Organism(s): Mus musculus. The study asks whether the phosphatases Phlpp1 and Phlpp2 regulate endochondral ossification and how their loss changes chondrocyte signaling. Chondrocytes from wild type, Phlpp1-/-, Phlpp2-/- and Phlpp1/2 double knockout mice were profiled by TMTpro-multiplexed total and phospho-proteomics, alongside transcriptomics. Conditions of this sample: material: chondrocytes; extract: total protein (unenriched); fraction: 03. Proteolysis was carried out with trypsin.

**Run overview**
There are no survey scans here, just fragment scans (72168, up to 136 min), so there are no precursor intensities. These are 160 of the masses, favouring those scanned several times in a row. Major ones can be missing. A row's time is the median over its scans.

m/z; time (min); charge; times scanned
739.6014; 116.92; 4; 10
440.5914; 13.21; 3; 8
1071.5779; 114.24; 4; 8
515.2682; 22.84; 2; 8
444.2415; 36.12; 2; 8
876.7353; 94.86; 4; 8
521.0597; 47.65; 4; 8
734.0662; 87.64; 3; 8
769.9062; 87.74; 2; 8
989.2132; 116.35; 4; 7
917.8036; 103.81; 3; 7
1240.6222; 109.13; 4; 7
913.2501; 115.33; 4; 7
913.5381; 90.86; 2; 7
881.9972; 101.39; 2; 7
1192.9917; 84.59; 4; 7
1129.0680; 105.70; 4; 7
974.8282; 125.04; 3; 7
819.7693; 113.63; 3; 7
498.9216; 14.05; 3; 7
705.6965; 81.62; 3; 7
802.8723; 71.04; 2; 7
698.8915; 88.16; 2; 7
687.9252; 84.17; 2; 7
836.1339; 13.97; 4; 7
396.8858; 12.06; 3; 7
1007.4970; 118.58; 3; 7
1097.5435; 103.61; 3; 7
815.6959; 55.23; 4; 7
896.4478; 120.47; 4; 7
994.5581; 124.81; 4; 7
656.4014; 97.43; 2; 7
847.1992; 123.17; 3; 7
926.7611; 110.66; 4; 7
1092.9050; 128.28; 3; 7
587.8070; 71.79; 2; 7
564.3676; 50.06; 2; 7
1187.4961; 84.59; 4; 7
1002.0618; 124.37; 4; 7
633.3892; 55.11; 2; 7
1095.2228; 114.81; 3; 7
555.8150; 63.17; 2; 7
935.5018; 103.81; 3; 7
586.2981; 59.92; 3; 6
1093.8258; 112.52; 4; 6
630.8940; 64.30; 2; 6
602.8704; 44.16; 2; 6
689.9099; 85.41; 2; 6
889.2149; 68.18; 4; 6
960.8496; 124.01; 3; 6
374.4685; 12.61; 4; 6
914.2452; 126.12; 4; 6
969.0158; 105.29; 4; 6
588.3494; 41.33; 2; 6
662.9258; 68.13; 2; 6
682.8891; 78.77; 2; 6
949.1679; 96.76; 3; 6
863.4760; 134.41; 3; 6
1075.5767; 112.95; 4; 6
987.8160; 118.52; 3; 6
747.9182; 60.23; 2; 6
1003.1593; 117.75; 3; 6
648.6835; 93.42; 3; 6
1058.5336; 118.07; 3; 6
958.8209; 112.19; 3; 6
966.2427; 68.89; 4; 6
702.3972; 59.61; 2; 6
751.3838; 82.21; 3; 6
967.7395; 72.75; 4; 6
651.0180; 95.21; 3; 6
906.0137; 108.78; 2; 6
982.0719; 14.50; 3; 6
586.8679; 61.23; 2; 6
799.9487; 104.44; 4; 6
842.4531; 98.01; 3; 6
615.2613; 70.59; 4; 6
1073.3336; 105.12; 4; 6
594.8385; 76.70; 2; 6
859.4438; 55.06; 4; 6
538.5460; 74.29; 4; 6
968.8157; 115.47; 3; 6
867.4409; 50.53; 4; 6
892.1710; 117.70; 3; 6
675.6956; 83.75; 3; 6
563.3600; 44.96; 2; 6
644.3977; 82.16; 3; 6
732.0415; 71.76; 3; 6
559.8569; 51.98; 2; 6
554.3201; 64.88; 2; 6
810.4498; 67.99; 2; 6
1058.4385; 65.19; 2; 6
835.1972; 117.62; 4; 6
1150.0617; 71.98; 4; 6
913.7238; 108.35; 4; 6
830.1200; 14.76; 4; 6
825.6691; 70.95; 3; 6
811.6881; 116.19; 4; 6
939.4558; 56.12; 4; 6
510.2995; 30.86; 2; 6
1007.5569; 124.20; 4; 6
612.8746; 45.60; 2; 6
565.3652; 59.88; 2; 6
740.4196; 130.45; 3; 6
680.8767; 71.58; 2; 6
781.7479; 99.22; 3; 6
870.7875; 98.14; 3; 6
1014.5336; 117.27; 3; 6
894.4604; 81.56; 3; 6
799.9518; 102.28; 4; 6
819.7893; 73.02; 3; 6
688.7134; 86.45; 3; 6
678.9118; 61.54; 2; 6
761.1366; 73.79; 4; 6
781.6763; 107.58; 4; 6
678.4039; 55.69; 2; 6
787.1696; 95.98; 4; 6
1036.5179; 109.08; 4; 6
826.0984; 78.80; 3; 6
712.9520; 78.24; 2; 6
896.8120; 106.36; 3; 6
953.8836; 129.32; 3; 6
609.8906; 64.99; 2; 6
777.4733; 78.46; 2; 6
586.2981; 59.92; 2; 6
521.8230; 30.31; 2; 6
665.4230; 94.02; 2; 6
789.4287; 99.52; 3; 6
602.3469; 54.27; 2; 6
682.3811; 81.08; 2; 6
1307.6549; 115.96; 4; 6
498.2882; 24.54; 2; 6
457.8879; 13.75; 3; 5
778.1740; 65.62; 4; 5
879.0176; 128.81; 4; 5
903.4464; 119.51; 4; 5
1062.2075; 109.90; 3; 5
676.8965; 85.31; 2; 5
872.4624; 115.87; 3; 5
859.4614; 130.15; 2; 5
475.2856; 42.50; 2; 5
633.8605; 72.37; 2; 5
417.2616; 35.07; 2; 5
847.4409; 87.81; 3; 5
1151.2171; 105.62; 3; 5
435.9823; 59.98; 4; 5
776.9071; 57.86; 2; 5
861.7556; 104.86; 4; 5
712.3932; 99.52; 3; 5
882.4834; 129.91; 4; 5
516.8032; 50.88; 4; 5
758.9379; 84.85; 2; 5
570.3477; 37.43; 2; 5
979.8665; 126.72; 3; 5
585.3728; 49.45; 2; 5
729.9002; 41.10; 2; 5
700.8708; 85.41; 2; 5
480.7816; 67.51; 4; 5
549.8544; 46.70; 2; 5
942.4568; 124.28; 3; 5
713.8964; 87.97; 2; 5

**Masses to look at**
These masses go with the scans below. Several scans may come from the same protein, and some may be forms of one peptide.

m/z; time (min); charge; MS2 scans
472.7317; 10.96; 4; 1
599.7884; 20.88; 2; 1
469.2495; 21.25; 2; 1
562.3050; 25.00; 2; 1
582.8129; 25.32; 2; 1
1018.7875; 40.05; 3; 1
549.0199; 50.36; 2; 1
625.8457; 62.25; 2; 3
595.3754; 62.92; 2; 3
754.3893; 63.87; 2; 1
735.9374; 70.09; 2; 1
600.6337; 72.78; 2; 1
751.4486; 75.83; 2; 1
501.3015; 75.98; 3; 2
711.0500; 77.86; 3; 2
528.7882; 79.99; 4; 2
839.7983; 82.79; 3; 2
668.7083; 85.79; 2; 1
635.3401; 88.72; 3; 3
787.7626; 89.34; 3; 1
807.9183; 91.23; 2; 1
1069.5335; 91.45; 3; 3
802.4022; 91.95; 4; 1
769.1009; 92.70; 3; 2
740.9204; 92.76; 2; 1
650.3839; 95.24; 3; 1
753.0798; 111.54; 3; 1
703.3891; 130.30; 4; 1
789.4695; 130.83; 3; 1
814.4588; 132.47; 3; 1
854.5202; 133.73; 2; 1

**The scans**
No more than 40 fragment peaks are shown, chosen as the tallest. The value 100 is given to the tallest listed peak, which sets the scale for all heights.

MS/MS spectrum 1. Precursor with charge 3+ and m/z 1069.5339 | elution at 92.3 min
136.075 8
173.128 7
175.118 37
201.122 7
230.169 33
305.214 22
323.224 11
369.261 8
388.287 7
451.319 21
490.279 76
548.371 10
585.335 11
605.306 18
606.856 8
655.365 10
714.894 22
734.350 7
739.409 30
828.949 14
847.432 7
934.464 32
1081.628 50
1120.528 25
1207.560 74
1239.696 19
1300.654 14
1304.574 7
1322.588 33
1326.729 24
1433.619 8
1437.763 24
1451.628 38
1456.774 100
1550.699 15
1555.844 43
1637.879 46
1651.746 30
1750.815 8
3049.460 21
Best candidate: [TMTpro]-K[TMTpro]TEDSASEVTVEDSGESLEDLMAR
How sure: 99%
Protein: Ubiquitin-like modifier-activating enzyme 5 (Uba5, Q8VE47)
Identified fragments: 175.118 (y1), 490.279 (y4), 605.306 (y5), 734.350 (y6), 847.432 (y7), 934.464 (y8), 1120.528 (y10), 1207.560 (y11), 1322.588 (y12), 1451.628 (y13), 1550.699 (y14), 1651.746 (y15), 1750.815 (y16), 369.261 (b1^2), 585.335 (b5^2), 1456.774 (b8), 1555.844 (b9), 828.949 (b10^2), 1304.574 (y12-H2O), 1433.619 (y13-H2O), 655.365 (b7-H2O^2), 173.128 (internal-VT-CO), 201.122 (internal-VT), 305.214 (whole tag)

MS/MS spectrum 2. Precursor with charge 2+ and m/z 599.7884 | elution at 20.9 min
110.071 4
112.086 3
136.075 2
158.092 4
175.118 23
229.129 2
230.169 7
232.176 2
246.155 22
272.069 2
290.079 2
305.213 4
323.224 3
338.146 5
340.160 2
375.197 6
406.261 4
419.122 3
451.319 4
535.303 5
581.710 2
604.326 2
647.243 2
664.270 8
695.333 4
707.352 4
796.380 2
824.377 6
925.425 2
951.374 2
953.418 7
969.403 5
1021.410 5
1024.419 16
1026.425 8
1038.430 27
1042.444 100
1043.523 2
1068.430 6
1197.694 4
Best candidate: [TMTpro]-TEC[Carbamidomethyl]EEAR
How sure: 99%
Protein: Sperm-associated antigen 5 (Spag5, Q7TME2)
Identified fragments: 175.118 (y1), 246.155 (y2), 375.197 (y3), 664.270 (y5), 406.261 (b1), 535.303 (b2), 695.333 (b3), 824.377 (b4), 953.418 (b5), 158.092 (y1-NH3), 229.129 (y2-NH3), 647.243 (y5-NH3), 796.380 (a4), 925.425 (a5), 419.122 (internal-EC[Carbamidomethyl]E), 112.086 (imm(R-NH3)), 305.213 (whole tag)

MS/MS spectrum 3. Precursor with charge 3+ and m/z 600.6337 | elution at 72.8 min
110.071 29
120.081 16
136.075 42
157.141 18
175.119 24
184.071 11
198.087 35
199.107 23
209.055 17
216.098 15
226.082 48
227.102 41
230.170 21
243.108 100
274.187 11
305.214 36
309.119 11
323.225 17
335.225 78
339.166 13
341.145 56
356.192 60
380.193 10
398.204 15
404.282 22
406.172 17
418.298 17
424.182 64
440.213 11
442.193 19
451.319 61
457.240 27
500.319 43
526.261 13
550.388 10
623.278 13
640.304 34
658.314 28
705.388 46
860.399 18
Best candidate: [TMTpro]-VWDYAGDNYVHR selected as M+1
How sure: 50%
Protein: BRCA1-associated protein (Brap, Q99MP8), if the peptide is right
Identified fragments: 175.119 (y1), 860.399 (y7), 404.282 (b1), 705.388 (b3), 110.071 (imm(H)), 136.075 (imm(Y)), 305.214 (whole tag)

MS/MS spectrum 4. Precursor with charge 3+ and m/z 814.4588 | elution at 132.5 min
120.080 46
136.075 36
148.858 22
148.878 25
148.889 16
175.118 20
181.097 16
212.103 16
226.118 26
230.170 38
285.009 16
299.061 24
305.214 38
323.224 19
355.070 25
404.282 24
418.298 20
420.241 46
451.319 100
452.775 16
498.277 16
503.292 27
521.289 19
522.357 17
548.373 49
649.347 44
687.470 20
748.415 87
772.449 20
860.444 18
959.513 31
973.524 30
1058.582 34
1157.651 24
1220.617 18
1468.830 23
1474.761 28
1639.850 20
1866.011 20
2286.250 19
Best candidate: [TMTpro]-TDQVPQPTLVVVLEDIASGR
How sure: 98%
Protein: Proline-rich protein 14 (Prr14, Q7TPN9)
Identified fragments: 175.118 (y1), 503.292 (y5), 860.444 (y8), 959.513 (y9), 1058.582 (y10), 1157.651 (y11), 1468.830 (y14), 521.289 (b2), 649.347 (b3), 748.415 (b4), 973.524 (b6), 305.214 (whole tag)

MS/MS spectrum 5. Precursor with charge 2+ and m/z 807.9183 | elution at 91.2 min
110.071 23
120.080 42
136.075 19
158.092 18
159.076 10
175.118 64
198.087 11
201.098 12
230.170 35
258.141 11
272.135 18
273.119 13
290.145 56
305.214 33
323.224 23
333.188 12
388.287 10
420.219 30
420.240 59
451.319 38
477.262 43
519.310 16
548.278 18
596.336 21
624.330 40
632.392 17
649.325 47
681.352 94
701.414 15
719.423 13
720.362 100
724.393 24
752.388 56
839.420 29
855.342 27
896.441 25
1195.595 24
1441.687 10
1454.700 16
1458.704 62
Best candidate: [TMTpro]-DVLSVAFSSDN[Deamidated]R
How sure: 99%
Protein: Small ribosomal subunit protein RACK1 (Rack1, P68040)
Identified fragments: 175.118 (y1), 290.145 (y2), 1195.595 (y11), 420.240 (b1), 519.310 (b2), 632.392 (b3), 719.423 (b4), 158.092 (y1-NH3), 272.135 (y2-H2O), 273.119 (y2-NH3), 701.414 (b4-H2O), 120.080 (imm(F)), 305.214 (whole tag)

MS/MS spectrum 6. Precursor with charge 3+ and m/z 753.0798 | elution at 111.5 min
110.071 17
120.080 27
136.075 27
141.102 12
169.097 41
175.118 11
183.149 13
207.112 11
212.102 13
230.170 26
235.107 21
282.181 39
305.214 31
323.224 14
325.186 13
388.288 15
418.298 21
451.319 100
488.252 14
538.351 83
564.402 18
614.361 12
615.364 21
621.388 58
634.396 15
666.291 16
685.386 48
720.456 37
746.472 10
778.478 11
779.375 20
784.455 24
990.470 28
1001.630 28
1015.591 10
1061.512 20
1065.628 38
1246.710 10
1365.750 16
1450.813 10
Best candidate: YAIC[Carbamidomethyl]SALAASALPALVM[Oxidation]SK[TMTpro]
How sure: 90%
Protein: Large ribosomal subunit protein uL4 (Rpl4, Q9D8E6)
Identified fragments: 451.319 (y1), 538.351 (y2), 685.386 (y3), 784.455 (y4), 1065.628 (y7), 235.107 (b2), 666.291 (b6), 779.375 (b7), 621.388 (y3-CH4SO), 720.456 (y4-CH4SO), 1001.630 (y7-CH4SO), 990.470 (b10-H2O), 1061.512 (b11-H2O), 207.112 (a2), 141.102 (internal-PA-CO), 169.097 (internal-PA), 282.181 (internal-ALP), 136.075 (imm(Y)), 305.214 (whole tag)

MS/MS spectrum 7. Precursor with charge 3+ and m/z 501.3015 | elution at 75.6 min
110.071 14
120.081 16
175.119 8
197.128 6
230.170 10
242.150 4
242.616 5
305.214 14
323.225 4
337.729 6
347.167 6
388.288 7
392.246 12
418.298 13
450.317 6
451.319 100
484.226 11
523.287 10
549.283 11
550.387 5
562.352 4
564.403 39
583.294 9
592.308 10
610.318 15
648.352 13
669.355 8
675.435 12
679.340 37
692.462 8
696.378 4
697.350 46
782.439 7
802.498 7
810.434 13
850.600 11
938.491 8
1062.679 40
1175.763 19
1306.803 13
Best candidate: [TMTpro]-SMSSLQIK[TMTpro]
How sure: 99%
Protein: ATP-dependent RNA helicase DDX19A (Ddx19a, Q61655)
Identified fragments: 451.319 (y1), 564.403 (y2), 692.462 (y3), 392.246 (b1), 523.287 (b2), 610.318 (b3), 697.350 (b4), 810.434 (b5), 938.491 (b6), 675.435 (y3-NH3), 592.308 (b3-H2O), 679.340 (b4-H2O), 669.355 (a4), 782.439 (a5), 242.150 (internal-LQ), 305.214 (whole tag)
Further peaks fit a co-eluting peptide: [TMTpro]-LK[TMTpro]PDIMIVHGDR (4+, m/z 501.30): 175.119 (y1), 347.167 (y3), 484.226 (y4), 583.294 (y5), 696.378 (y6), 850.600 (b2), 1062.679 (b4), 1175.763 (b5), 1306.803 (b6)

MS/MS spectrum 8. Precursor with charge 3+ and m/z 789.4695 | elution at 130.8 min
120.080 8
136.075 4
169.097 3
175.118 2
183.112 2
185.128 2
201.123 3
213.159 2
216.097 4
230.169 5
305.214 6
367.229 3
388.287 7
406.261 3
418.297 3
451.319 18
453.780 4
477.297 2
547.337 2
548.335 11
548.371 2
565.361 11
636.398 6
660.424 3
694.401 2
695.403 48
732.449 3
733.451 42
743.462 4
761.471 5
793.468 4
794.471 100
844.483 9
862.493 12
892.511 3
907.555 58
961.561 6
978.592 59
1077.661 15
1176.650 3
Best candidate: [TMTpro]-TAAFVLAVLSQVEPANK[TMTpro]
How sure: 99%
Protein: a variant or close relative of ATP-dependent RNA helicase DDX19A (Ddx19a, Q61655)
Identified fragments: 451.319 (y1), 565.361 (y2), 636.398 (y3), 733.451 (y4), 367.229 (y4^2), 862.493 (y5), 961.561 (y6), 1176.650 (y8), 406.261 (b1), 477.297 (b2), 548.335 (b3), 695.403 (b4), 794.471 (b5), 907.555 (b6), 978.592 (b7), 1077.661 (b8), 844.483 (y5-H2O), 169.097 (internal-PA), 183.112 (internal-LS-H2O), 185.128 (internal-LA), 201.123 (internal-LS), 213.159 (internal-VL), 216.097 (internal-SQ), 120.080 (imm(F)), 305.214 (whole tag)

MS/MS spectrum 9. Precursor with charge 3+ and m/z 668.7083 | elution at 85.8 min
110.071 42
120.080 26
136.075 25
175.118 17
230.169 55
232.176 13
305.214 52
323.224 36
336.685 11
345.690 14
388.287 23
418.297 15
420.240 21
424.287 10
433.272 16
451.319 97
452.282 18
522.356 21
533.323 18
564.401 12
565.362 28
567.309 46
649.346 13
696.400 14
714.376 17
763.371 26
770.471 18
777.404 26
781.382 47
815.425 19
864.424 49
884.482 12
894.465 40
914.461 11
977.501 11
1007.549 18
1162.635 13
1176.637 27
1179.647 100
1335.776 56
Best candidate: [TMTpro]-QSC[Carbamidomethyl]TILISTMNK[TMTpro]
How sure: 99%
Protein: Dynactin subunit 1 (Dctn1, O08788)
Identified fragments: 451.319 (y1), 565.362 (y2), 696.400 (y3), 884.482 (y5), 433.272 (b1), 781.382 (b4), 894.465 (b5), 1007.549 (b6), 763.371 (b4-H2O), 305.214 (whole tag)

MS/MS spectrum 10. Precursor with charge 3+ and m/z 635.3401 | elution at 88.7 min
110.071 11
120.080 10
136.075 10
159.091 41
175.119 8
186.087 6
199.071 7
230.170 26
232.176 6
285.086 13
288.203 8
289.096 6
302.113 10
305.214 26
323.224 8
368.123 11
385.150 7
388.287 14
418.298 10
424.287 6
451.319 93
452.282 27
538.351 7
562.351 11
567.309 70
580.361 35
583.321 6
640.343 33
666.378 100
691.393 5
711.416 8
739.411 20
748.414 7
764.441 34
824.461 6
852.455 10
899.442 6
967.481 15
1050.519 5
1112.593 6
Best candidate: [TMTpro]-FN[Deamidated]VWDTAGQEK[TMTpro]
How sure: 99%
Protein: GTP-binding nuclear protein Ran (Ran, P62827) (or a close relative)
Identified fragments: 451.319 (y1), 580.361 (y2), 452.282 (b1), 567.309 (b2), 666.378 (b3), 852.455 (b4), 967.481 (b5), 562.351 (y2-H2O), 691.393 (y3-NH3), 748.414 (y4-NH3), 1050.519 (b6-H2O), 424.287 (a1), 824.461 (a4), 186.087 (internal-GQ), 302.113 (internal-WD), 120.080 (imm(F)), 159.091 (imm(W)), 305.214 (whole tag)

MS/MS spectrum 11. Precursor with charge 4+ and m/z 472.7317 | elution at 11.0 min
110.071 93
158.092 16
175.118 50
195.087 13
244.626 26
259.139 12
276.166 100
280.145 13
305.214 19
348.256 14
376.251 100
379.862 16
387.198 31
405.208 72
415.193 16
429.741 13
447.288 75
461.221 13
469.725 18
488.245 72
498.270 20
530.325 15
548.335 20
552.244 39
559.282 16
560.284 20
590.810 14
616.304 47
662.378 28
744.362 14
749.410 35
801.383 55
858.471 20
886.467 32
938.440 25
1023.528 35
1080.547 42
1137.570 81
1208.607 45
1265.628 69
Best candidate: [TMTpro]-AATNSHHGGAGAM[Oxidation]ETR
How sure: 99%
Protein: Bcl2-associated agonist of cell death (Bad, Q61337)
Identified fragments: 175.118 (y1), 276.166 (y2), 405.208 (y3), 552.244 (y4), 376.251 (b1), 447.288 (b2), 548.335 (b3), 662.378 (b4), 749.410 (b5), 886.467 (b6), 1023.528 (b7), 1080.547 (b8), 1137.570 (b9), 379.862 (b9^3), 1208.607 (b10), 1265.628 (b11), 158.092 (y1-NH3), 259.139 (y2-NH3), 387.198 (y3-H2O), 488.245 (y4-CH4SO), 559.282 (y5-CH4SO), 616.304 (y6-CH4SO), 744.362 (y8-CH4SO), 801.383 (y9-CH4SO), 938.440 (y10-CH4SO), 530.325 (b3-H2O), 560.284 (b9-H2O^2), 348.256 (a1), 858.471 (a6), 195.087 (internal-HG), 110.071 (imm(H)), 305.214 (whole tag)

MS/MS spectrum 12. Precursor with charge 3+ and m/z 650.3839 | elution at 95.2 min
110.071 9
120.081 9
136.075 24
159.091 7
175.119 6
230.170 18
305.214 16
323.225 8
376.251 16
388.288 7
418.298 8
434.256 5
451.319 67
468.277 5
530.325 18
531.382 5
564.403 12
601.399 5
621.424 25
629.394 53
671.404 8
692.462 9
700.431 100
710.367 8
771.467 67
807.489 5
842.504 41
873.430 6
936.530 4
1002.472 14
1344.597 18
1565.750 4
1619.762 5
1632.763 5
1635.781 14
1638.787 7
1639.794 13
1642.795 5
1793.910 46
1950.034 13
Best candidate: [TMTpro]-APGVAAAVAEDAGLK[TMTpro] selected as M+1
How sure: 99%
Protein: DCN1-like protein 5 (Dcun1d5, Q9CXV9)
Identified fragments: 451.319 (y1), 564.403 (y2), 621.424 (y3), 692.462 (y4), 807.489 (y5), 936.530 (y6), 376.251 (b1), 530.325 (b3), 629.394 (b4), 700.431 (b5), 771.467 (b6), 842.504 (b7), 601.399 (a4), 305.214 (whole tag)

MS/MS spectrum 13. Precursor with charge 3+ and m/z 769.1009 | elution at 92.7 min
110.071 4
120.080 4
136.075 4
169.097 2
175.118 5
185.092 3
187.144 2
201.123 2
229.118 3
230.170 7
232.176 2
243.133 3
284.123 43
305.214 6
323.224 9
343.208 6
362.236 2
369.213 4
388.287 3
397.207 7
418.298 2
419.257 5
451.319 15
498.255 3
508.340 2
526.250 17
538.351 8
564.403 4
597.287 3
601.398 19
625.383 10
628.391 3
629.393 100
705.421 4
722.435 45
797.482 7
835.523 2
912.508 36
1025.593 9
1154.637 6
Best candidate: [TMTpro]-GGPIPADLEAASSLPSSK[TMTpro]
How sure: 99%
Protein: Mitotic spindle assembly checkpoint protein MAD1 (Mad1l1, Q9WTX8)
Identified fragments: 451.319 (y1), 538.351 (y2), 625.383 (y3), 722.435 (y4), 835.523 (y5), 362.236 (b1), 419.257 (b2), 629.393 (b4), 797.482 (b6), 912.508 (b7), 1025.593 (b8), 1154.637 (b9), 601.398 (a4), 169.097 (internal-PA), 185.092 (internal-PS), 201.123 (internal-SL), 229.118 (internal-DL), 243.133 (internal-LE), 284.123 (internal-PAD), 397.207 (internal-IPAD), 526.250 (internal-PADLE), 597.287 (internal-PADLEA), 305.214 (whole tag)

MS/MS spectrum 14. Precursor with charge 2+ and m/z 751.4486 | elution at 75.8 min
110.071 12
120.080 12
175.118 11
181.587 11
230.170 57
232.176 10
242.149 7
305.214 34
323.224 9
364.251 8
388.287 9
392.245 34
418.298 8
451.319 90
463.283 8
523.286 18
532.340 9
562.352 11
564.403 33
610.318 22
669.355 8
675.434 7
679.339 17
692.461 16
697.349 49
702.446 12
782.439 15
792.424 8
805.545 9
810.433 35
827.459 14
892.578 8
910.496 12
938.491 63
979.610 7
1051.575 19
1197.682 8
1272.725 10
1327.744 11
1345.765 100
Same neutral mass as scan 7, at another charge and at about the same time. Recurring here: scan 7's b2, b3, b4, b5, b6, y1, y2 and y3.
Best candidate: [TMTpro]-SMSSLQIK[TMTpro]
How sure: 99%
Protein: ATP-dependent RNA helicase DDX19A (Ddx19a, Q61655)
Identified fragments: 451.319 (y1), 564.403 (y2), 692.461 (y3), 805.545 (y4), 892.578 (y5), 979.610 (y6), 392.245 (b1), 523.286 (b2), 610.318 (b3), 697.349 (b4), 810.433 (b5), 938.491 (b6), 1051.575 (b7), 675.434 (y3-NH3), 679.339 (b4-H2O), 792.424 (b5-H2O), 364.251 (a1), 669.355 (a4), 782.439 (a5), 910.496 (a6), 242.149 (internal-LQ), 305.214 (whole tag)

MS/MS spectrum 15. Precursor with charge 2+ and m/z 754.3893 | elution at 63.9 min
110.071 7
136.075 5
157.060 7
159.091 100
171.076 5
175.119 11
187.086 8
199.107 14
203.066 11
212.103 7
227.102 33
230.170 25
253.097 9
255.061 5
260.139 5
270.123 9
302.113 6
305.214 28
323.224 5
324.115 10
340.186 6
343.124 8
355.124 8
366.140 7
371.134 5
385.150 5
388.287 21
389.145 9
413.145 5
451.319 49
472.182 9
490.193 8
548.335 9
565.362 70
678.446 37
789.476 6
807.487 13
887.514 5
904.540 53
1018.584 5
Best candidate: SDWTNPEINK[TMTpro]
How sure: 99%
Protein: ER membrane protein complex subunit 8 (Emc8, O70378)
Identified fragments: 451.319 (y1), 565.362 (y2), 678.446 (y3), 807.487 (y4), 904.540 (y5), 1018.584 (y6), 203.066 (b2), 389.145 (b3), 490.193 (b4), 548.335 (y2-NH3), 789.476 (y4-H2O), 887.514 (y5-NH3), 371.134 (b3-H2O), 472.182 (b4-H2O), 199.107 (internal-PE-CO), 212.103 (internal-NP), 227.102 (internal-PE), 302.113 (internal-DW), 340.186 (internal-PEI), 159.091 (imm(W)), 305.214 (whole tag)

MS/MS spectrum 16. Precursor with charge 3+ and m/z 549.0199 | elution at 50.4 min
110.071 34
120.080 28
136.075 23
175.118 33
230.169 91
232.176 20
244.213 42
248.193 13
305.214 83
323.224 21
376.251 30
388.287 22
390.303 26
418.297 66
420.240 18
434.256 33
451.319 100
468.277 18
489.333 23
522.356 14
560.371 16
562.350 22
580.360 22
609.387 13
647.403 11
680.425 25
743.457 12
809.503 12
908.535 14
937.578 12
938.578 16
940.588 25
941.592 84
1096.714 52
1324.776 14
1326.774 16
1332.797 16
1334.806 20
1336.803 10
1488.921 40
Best candidate: [TMTpro]-K[TMTpro]LDSAAK[TMTpro]
How sure: 75%
Protein: Dynactin subunit 1 (Dctn1, O08788), if the peptide is right
Identified fragments: 451.319 (y1), 522.356 (y2), 680.425 (y4), 908.535 (y6), 562.350 (b5^2), 305.214 (whole tag)

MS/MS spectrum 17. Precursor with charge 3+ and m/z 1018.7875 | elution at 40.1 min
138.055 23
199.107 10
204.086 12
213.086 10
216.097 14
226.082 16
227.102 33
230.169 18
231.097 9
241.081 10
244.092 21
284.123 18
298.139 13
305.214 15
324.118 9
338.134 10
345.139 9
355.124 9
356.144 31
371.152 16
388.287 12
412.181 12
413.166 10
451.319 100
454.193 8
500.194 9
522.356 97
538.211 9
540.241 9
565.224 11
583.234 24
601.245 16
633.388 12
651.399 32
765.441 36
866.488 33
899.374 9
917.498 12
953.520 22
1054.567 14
Best candidate: TSGPEEPAENQEETENEETSTNEAK[TMTpro]
How sure: 90%
Protein: Endoplasmic reticulum junction formation protein lunapark (Lnpk, Q7TQ95)
Identified fragments: 451.319 (y1), 522.356 (y2), 651.399 (y3), 765.441 (y4), 866.488 (y5), 953.520 (y6), 1054.567 (y7), 601.245 (b6), 633.388 (y3-H2O), 454.193 (b5-H2O), 583.234 (b6-H2O), 199.107 (internal-PE-CO), 213.086 (internal-ET-H2O), 216.097 (internal-TN), 226.082 (internal-EN-H2O), 227.102 (internal-PE), 231.097 (internal-ET), 244.092 (internal-EN), 284.123 (internal-GPE), 298.139 (internal-EPA), 338.134 (internal-PEE-H2O), 345.139 (internal-TEN), 356.144 (internal-PEE), 371.152 (internal-SGPE), 412.181 (internal-PAEN), 413.166 (internal-GPEE), 540.241 (internal-PAENQ), 305.214 (whole tag)

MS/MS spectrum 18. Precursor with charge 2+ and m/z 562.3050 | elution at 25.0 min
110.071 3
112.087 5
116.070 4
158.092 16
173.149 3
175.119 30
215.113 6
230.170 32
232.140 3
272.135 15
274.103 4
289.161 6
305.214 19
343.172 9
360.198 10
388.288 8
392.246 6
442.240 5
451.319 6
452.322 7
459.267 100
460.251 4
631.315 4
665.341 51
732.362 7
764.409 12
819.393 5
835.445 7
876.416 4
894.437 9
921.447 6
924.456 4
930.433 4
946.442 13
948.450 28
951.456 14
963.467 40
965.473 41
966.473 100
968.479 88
Best candidate: [TMTpro]-SLGSDAGGR
How sure: 85%
Protein: Bcl2-associated agonist of cell death (Bad, Q61337)
Identified fragments: 175.119 (y1), 232.140 (y2), 289.161 (y3), 360.198 (y4), 732.362 (y8), 392.246 (b1), 764.409 (b5), 835.445 (b6), 158.092 (y1-NH3), 215.113 (y2-NH3), 272.135 (y3-NH3), 343.172 (y4-NH3), 112.087 (imm(R-NH3)), 305.214 (whole tag)

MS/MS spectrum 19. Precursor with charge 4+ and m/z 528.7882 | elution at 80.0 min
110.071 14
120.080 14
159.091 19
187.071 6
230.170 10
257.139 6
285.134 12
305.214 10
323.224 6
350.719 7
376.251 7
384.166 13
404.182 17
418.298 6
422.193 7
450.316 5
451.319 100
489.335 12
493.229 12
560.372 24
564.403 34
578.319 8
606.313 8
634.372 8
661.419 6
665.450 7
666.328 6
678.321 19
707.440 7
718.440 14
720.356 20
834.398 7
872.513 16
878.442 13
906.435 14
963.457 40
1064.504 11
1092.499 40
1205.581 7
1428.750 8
Best candidate: HFHALGGWGELQNTIK[TMTpro]
How sure: 99%
Protein: Leukotriene A-4 hydrolase (Lta4h, P24527)
Identified fragments: 451.319 (y1), 564.403 (y2), 665.450 (y3), 285.134 (b2), 422.193 (b3), 493.229 (b4), 606.313 (b5), 720.356 (b7), 906.435 (b8), 963.457 (b9), 1092.499 (b10), 1205.581 (b11), 404.182 (b3-H2O), 257.139 (a2), 578.319 (a5), 878.442 (a8), 1064.504 (a10), 187.071 (internal-GE), 110.071 (imm(H)), 120.080 (imm(F)), 159.091 (imm(W)), 305.214 (whole tag)

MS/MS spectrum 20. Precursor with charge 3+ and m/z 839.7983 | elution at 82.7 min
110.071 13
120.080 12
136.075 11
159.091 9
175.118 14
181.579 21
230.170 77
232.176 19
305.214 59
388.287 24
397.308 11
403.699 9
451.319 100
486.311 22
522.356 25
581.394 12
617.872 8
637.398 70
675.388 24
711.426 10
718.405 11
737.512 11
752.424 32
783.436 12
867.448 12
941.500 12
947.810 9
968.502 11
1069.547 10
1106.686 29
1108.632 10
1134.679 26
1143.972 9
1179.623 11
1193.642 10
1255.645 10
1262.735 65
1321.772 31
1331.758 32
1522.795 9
Best candidate: [TMTpro]-K[TMTpro]FSYQSVTTDDWK[TMTpro]
How sure: 99%
Protein: Leukotriene A-4 hydrolase (Lta4h, P24527)
Identified fragments: 451.319 (y1), 637.398 (y2), 752.424 (y3), 867.448 (y4), 968.502 (y5), 1069.547 (y6), 1255.645 (y8), 737.512 (b1), 486.311 (b3^2), 1134.679 (b4), 1262.735 (b5), 675.388 (b6^2), 1331.758 (b6-H2O), 1106.686 (a4), 120.080 (imm(F)), 136.075 (imm(Y)), 159.091 (imm(W)), 305.214 (whole tag)

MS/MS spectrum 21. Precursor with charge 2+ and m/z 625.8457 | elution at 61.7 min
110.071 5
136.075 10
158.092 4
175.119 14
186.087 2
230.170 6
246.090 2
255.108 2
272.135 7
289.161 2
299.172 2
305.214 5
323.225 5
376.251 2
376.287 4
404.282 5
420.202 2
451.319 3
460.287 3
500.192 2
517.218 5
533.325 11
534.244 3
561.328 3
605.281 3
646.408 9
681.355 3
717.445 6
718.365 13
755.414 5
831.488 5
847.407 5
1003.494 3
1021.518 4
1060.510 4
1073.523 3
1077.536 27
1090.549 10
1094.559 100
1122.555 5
Best candidate: [TMTpro]-VELANMNR
How sure: 99%
Protein: Ubiquitin-like modifier-activating enzyme 5 (Uba5, Q8VE47)
Identified fragments: 175.119 (y1), 289.161 (y2), 420.202 (y3), 534.244 (y4), 605.281 (y5), 718.365 (y6), 847.407 (y7), 404.282 (b1), 533.325 (b2), 646.408 (b3), 717.445 (b4), 831.488 (b5), 158.092 (y1-NH3), 272.135 (y2-NH3), 517.218 (y4-NH3), 376.287 (a1), 299.172 (internal-LAN), 305.214 (whole tag)

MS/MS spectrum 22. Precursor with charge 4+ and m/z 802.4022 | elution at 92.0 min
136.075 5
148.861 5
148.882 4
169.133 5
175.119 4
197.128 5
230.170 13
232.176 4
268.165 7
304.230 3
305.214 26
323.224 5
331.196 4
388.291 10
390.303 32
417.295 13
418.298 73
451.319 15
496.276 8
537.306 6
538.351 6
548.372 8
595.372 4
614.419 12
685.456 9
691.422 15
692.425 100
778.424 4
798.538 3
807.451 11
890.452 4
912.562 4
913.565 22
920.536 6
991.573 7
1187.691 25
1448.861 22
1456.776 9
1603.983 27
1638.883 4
Best candidate: [TMTpro]-K[TMTpro]TEDSASEVTVEDSGESLEDLMAR
How sure: 60%
Protein: Ubiquitin-like modifier-activating enzyme 5 (Uba5, Q8VE47), if the peptide is right
Identified fragments: 175.119 (y1), 1456.776 (b8), 778.424 (b9^2), 1638.883 (b10-H2O), 305.214 (whole tag)
Further peaks fit a co-eluting peptide: [TMTpro]-LPVALDPGSK[TMTpro] (2+, m/z 803.00): 451.319 (y1), 538.351 (y2), 595.372 (y3), 614.419 (b3), 685.456 (b4), 692.425 (y4), 798.538 (b5), 807.451 (y5), 913.565 (b6), 920.536 (y6), 991.573 (y7), 1187.691 (y9)

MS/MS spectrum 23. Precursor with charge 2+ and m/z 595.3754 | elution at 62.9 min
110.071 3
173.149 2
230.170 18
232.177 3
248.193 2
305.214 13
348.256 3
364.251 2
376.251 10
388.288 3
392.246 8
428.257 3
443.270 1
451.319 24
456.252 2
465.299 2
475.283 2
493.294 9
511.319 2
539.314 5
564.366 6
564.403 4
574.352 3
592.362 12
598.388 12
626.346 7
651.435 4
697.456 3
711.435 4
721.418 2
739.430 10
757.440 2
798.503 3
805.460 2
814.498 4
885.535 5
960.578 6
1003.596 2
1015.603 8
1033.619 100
Best candidate: unknown

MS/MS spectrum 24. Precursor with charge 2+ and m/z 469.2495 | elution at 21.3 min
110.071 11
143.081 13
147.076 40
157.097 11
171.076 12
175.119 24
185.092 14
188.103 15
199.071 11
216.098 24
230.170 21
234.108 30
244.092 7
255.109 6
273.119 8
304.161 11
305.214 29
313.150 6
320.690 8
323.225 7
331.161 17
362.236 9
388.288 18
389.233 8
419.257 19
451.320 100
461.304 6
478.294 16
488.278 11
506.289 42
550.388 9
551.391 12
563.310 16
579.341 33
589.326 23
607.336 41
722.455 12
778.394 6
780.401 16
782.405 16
Best candidate: [TMTpro]-GGSTPSQ
How sure: 90%
Protein: Bcl2-associated agonist of cell death (Bad, Q61337)
Identified fragments: 147.076 (y1), 234.108 (y2), 331.161 (y3), 362.236 (b1), 419.257 (b2), 506.289 (b3), 607.336 (b4), 216.098 (y2-H2O), 313.150 (y3-H2O), 488.278 (b3-H2O), 589.326 (b4-H2O), 478.294 (a3), 579.341 (a4), 305.214 (whole tag)

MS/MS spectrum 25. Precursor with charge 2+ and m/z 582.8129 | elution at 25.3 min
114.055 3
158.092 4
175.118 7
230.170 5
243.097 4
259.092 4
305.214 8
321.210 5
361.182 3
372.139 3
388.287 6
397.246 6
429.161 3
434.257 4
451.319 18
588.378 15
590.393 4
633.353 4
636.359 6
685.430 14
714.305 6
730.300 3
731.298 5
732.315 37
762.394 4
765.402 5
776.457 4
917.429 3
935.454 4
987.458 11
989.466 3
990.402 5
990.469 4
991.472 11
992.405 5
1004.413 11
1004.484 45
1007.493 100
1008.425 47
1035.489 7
Best candidate: [Acetyl]-AEEGERK[TMTpro]
How sure: 90%
Protein: Large ribosomal subunit protein uL30-like 1 (Rpl7l1, Q9D8M4)
Identified fragments: 451.319 (y1), 397.246 (y4^2), 114.055 (b1), 243.097 (b2), 372.139 (b3), 429.161 (b4), 714.305 (b6), 590.393 (y2-NH3), 776.457 (y4-NH3), 305.214 (whole tag)

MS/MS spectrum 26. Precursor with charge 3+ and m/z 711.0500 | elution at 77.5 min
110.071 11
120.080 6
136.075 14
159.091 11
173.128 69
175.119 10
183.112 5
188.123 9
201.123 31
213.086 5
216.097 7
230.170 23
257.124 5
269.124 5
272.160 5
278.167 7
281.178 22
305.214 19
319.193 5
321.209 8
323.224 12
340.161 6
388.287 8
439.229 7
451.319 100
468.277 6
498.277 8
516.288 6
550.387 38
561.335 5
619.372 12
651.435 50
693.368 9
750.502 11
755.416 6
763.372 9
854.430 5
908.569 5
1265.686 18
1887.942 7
Best candidate: unassigned

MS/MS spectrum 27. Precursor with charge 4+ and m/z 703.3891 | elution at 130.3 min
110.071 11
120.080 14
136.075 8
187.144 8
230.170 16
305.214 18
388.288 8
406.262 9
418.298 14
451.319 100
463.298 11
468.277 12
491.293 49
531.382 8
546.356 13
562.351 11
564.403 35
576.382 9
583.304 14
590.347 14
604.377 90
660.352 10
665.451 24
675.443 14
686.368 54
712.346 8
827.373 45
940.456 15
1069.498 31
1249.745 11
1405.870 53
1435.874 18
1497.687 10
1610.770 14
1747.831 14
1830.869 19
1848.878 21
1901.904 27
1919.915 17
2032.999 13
Best candidate: [TMTpro]-YN[Deamidated]EDLELEDAIHTAILTLK[TMTpro]
How sure: 99%
Protein: Proteasome subunit alpha type-2 (Psma2, P49722)
Identified fragments: 451.319 (y1), 564.403 (y2), 665.451 (y3), 468.277 (b1), 583.304 (b2), 712.346 (b3), 827.373 (b4), 940.456 (b5), 1069.498 (b6), 1497.687 (b10), 1610.770 (b11), 1747.831 (b12), 1848.878 (b13), 1919.915 (b14), 2032.999 (b15), 1830.869 (b13-H2O), 1901.904 (b14-H2O), 110.071 (imm(H)), 136.075 (imm(Y)), 305.214 (whole tag)

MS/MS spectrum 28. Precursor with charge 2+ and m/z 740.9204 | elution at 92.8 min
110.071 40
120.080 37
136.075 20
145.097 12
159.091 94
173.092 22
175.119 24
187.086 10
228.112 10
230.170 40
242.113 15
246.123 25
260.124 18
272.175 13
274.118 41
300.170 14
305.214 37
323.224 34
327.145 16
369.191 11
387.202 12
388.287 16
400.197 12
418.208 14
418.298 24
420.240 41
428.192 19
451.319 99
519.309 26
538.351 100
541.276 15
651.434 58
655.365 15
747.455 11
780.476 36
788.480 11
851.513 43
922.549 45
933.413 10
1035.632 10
Best candidate: TASWLAAELSK[TMTpro]
How sure: 99%
Protein: ATP-dependent RNA helicase DDX19A (Ddx19a, Q61655)
Identified fragments: 451.319 (y1), 538.351 (y2), 651.434 (y3), 780.476 (y4), 851.513 (y5), 922.549 (y6), 1035.632 (y7), 173.092 (b2), 260.124 (b3), 242.113 (b3-H2O), 428.192 (b4-H2O), 541.276 (b5-H2O), 145.097 (a2), 246.123 (internal-SW-CO), 272.175 (internal-WL-CO), 274.118 (internal-SW), 300.170 (internal-WL), 369.191 (internal-SWL-H2O), 387.202 (internal-SWL), 159.091 (imm(W)), 305.214 (whole tag)

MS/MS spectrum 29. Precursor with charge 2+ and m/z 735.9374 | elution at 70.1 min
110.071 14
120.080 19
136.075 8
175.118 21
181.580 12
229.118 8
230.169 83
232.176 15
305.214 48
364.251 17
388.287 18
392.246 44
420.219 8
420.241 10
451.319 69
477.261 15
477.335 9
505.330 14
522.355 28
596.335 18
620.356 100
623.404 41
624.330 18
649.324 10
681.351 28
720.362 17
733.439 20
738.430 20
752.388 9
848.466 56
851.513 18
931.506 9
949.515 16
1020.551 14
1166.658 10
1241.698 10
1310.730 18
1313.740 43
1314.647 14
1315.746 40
Best candidate: [TMTpro]-SLDIDTAK[TMTpro]
How sure: 99%
Protein: DCN1-like protein 5 (Dcun1d5, Q9CXV9)
Identified fragments: 451.319 (y1), 522.355 (y2), 623.404 (y3), 738.430 (y4), 851.513 (y5), 392.246 (b1), 505.330 (b2), 620.356 (b3), 733.439 (b4), 848.466 (b5), 949.515 (b6), 1020.551 (b7), 931.506 (b6-H2O), 364.251 (a1), 477.335 (a2), 229.118 (internal-LD), 305.214 (whole tag)

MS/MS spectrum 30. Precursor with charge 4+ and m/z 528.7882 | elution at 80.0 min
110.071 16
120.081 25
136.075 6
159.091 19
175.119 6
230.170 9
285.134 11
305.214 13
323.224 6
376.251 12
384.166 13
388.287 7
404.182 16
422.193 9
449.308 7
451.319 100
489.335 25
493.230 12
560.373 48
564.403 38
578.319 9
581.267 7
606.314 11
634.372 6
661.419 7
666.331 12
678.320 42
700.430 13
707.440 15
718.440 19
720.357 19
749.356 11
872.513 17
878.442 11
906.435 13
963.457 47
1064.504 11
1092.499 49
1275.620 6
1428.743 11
The same precursor as scan 19 and at about the same time. The peaks in common include scan 19's b4, b5, b7, b8, b9, b10, y1 and y2.
Best candidate: HFHALGGWGELQNTIK[TMTpro]
How sure: 99%
Protein: Leukotriene A-4 hydrolase (Lta4h, P24527)
Identified fragments: 451.319 (y1), 564.403 (y2), 285.134 (b2), 422.193 (b3), 493.230 (b4), 606.314 (b5), 720.357 (b7), 906.435 (b8), 963.457 (b9), 1092.499 (b10), 404.182 (b3-H2O), 578.319 (a5), 878.442 (a8), 1064.504 (a10), 110.071 (imm(H)), 120.081 (imm(F)), 159.091 (imm(W)), 305.214 (whole tag)

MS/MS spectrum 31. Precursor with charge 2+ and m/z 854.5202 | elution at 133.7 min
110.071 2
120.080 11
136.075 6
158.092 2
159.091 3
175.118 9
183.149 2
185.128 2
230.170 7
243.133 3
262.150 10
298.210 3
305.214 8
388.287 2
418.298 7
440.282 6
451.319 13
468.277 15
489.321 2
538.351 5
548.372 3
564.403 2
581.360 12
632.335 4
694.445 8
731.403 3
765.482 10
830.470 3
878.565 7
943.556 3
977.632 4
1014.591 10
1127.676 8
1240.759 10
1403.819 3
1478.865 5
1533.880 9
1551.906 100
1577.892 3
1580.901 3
Best candidate: [TMTpro]-YLIALVVGALESR
How sure: 99%
Protein: Leukotriene A-4 hydrolase (Lta4h, P24527)
Identified fragments: 175.118 (y1), 262.150 (y2), 632.335 (y6), 731.403 (y7), 830.470 (y8), 943.556 (y9), 1014.591 (y10), 1127.676 (y11), 1240.759 (y12), 468.277 (b1), 581.360 (b2), 694.445 (b3), 765.482 (b4), 878.565 (b5), 977.632 (b6), 158.092 (y1-NH3), 440.282 (a1), 298.210 (internal-LIA), 136.075 (imm(Y)), 305.214 (whole tag)

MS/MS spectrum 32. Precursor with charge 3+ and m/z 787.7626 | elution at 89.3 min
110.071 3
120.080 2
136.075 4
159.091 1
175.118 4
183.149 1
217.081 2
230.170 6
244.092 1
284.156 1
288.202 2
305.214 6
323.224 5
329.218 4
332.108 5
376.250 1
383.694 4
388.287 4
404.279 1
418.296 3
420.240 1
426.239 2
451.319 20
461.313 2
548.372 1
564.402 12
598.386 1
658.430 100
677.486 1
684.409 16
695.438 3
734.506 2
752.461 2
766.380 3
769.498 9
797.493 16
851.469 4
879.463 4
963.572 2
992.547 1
Best candidate: [TMTpro]-RGPC[Trioxidation]IIYNEDNGIIK[TMTpro]
How sure: 85%
Protein: Large ribosomal subunit protein uL4 (Rpl4, Q9D8E6)
Identified fragments: 451.319 (y1), 564.402 (y2), 677.486 (y3), 734.506 (y4), 963.572 (y6), 461.313 (b1), 766.380 (b4), 383.694 (b4^2), 879.463 (b5), 992.547 (b6), 851.469 (a5), 136.075 (imm(Y)), 305.214 (whole tag)

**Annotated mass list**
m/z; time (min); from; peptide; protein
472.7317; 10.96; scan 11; [TMTpro]-AATNSHHGGAGAM[Oxidation]ETR; Bad
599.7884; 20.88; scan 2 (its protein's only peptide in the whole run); [TMTpro]-TEC[Carbamidomethyl]EEAR; Spag5 (rests on one peptide)
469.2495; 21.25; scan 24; [TMTpro]-GGSTPSQ; Bad
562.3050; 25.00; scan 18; [TMTpro]-SLGSDAGGR; Bad
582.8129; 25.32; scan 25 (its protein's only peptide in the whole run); [Acetyl]-AEEGERK[TMTpro]; Rpl7l1 (rests on one peptide)
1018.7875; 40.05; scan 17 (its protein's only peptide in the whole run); TSGPEEPAENQEETENEETSTNEAK[TMTpro]; Lnpk (rests on one peptide)
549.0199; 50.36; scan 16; [TMTpro]-K[TMTpro]LDSAAK[TMTpro] (uncertain); Dctn1, if the peptide is right
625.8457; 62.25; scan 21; [TMTpro]-VELANMNR; Uba5
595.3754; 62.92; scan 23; unassigned; -
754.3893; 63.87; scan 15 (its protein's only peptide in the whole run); SDWTNPEINK[TMTpro]; Emc8 (rests on one peptide)
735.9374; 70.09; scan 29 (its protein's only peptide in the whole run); [TMTpro]-SLDIDTAK[TMTpro]; Dcun1d5 (rests on one peptide)
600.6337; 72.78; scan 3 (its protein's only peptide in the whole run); [TMTpro]-VWDYAGDNYVHR selected as M+1 (only a guess); Brap, if the peptide is right (rests on one peptide)
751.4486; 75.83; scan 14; [TMTpro]-SMSSLQIK[TMTpro]; Ddx19a
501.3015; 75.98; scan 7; [TMTpro]-SMSSLQIK[TMTpro]; Ddx19a
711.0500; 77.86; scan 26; unassigned; -
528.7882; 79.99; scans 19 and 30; HFHALGGWGELQNTIK[TMTpro]; Lta4h
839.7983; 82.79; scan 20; [TMTpro]-K[TMTpro]FSYQSVTTDDWK[TMTpro]; Lta4h
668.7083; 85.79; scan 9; [TMTpro]-QSC[Carbamidomethyl]TILISTMNK[TMTpro]; Dctn1
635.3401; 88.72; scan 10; [TMTpro]-FN[Deamidated]VWDTAGQEK[TMTpro]; Ran (or a close relative)
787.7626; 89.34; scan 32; [TMTpro]-RGPC[Trioxidation]IIYNEDNGIIK[TMTpro]; Rpl4
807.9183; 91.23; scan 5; [TMTpro]-DVLSVAFSSDN[Deamidated]R; Rack1
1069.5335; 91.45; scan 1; [TMTpro]-K[TMTpro]TEDSASEVTVEDSGESLEDLMAR; Uba5
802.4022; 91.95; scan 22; [TMTpro]-K[TMTpro]TEDSASEVTVEDSGESLEDLMAR (uncertain); Uba5, if the peptide is right
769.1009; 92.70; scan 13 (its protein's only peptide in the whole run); [TMTpro]-GGPIPADLEAASSLPSSK[TMTpro]; Mad1l1 (rests on one peptide)
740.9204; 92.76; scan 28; TASWLAAELSK[TMTpro]; Ddx19a
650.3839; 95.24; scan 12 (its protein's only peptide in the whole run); [TMTpro]-APGVAAAVAEDAGLK[TMTpro] selected as M+1; Dcun1d5 (rests on one peptide)
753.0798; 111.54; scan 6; YAIC[Carbamidomethyl]SALAASALPALVM[Oxidation]SK[TMTpro]; Rpl4
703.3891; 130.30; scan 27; [TMTpro]-YN[Deamidated]EDLELEDAIHTAILTLK[TMTpro]; Psma2
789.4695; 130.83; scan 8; [TMTpro]-TAAFVLAVLSQVEPANK[TMTpro]; a variant or close relative of Ddx19a
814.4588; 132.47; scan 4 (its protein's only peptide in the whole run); [TMTpro]-TDQVPQPTLVVVLEDIASGR; Prr14 (rests on one peptide)
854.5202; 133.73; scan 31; [TMTpro]-YLIALVVGALESR; Lta4h

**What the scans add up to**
- Scans 1 and 21: 2 peptides of Ubiquitin-like modifier-activating enzyme 5 (Uba5, Q8VE47). These scans cover residues 106-113 and 376-399 of its 403 residues. Scan 22 may belong here too.
- Scans 6 and 32: 2 peptides of Large ribosomal subunit protein uL4 (Rpl4, Q9D8E6). These scans cover residues 122-140 and 205-219 of its 419 residues.
- Scans 7, 8, 14 and 28: 3 peptides of ATP-dependent RNA helicase DDX19A (Ddx19a, Q61655) or of its close relatives.
- Scans 11, 18 and 24: 3 peptides of Bcl2-associated agonist of cell death (Bad, Q61337). These scans cover residues 26-34, 92-107 and 198-204 of its 204 residues.
- Scans 12 and 29: 2 peptides of DCN1-like protein 5 (Dcun1d5, Q9CXV9). These scans cover residues 9-23 and 156-163 of its 237 residues.
- Scans 19, 20, 30 and 31: 3 peptides of Leukotriene A-4 hydrolase (Lta4h, P24527). These scans cover residues 201-213, 340-355 and 414-426 of its 611 residues.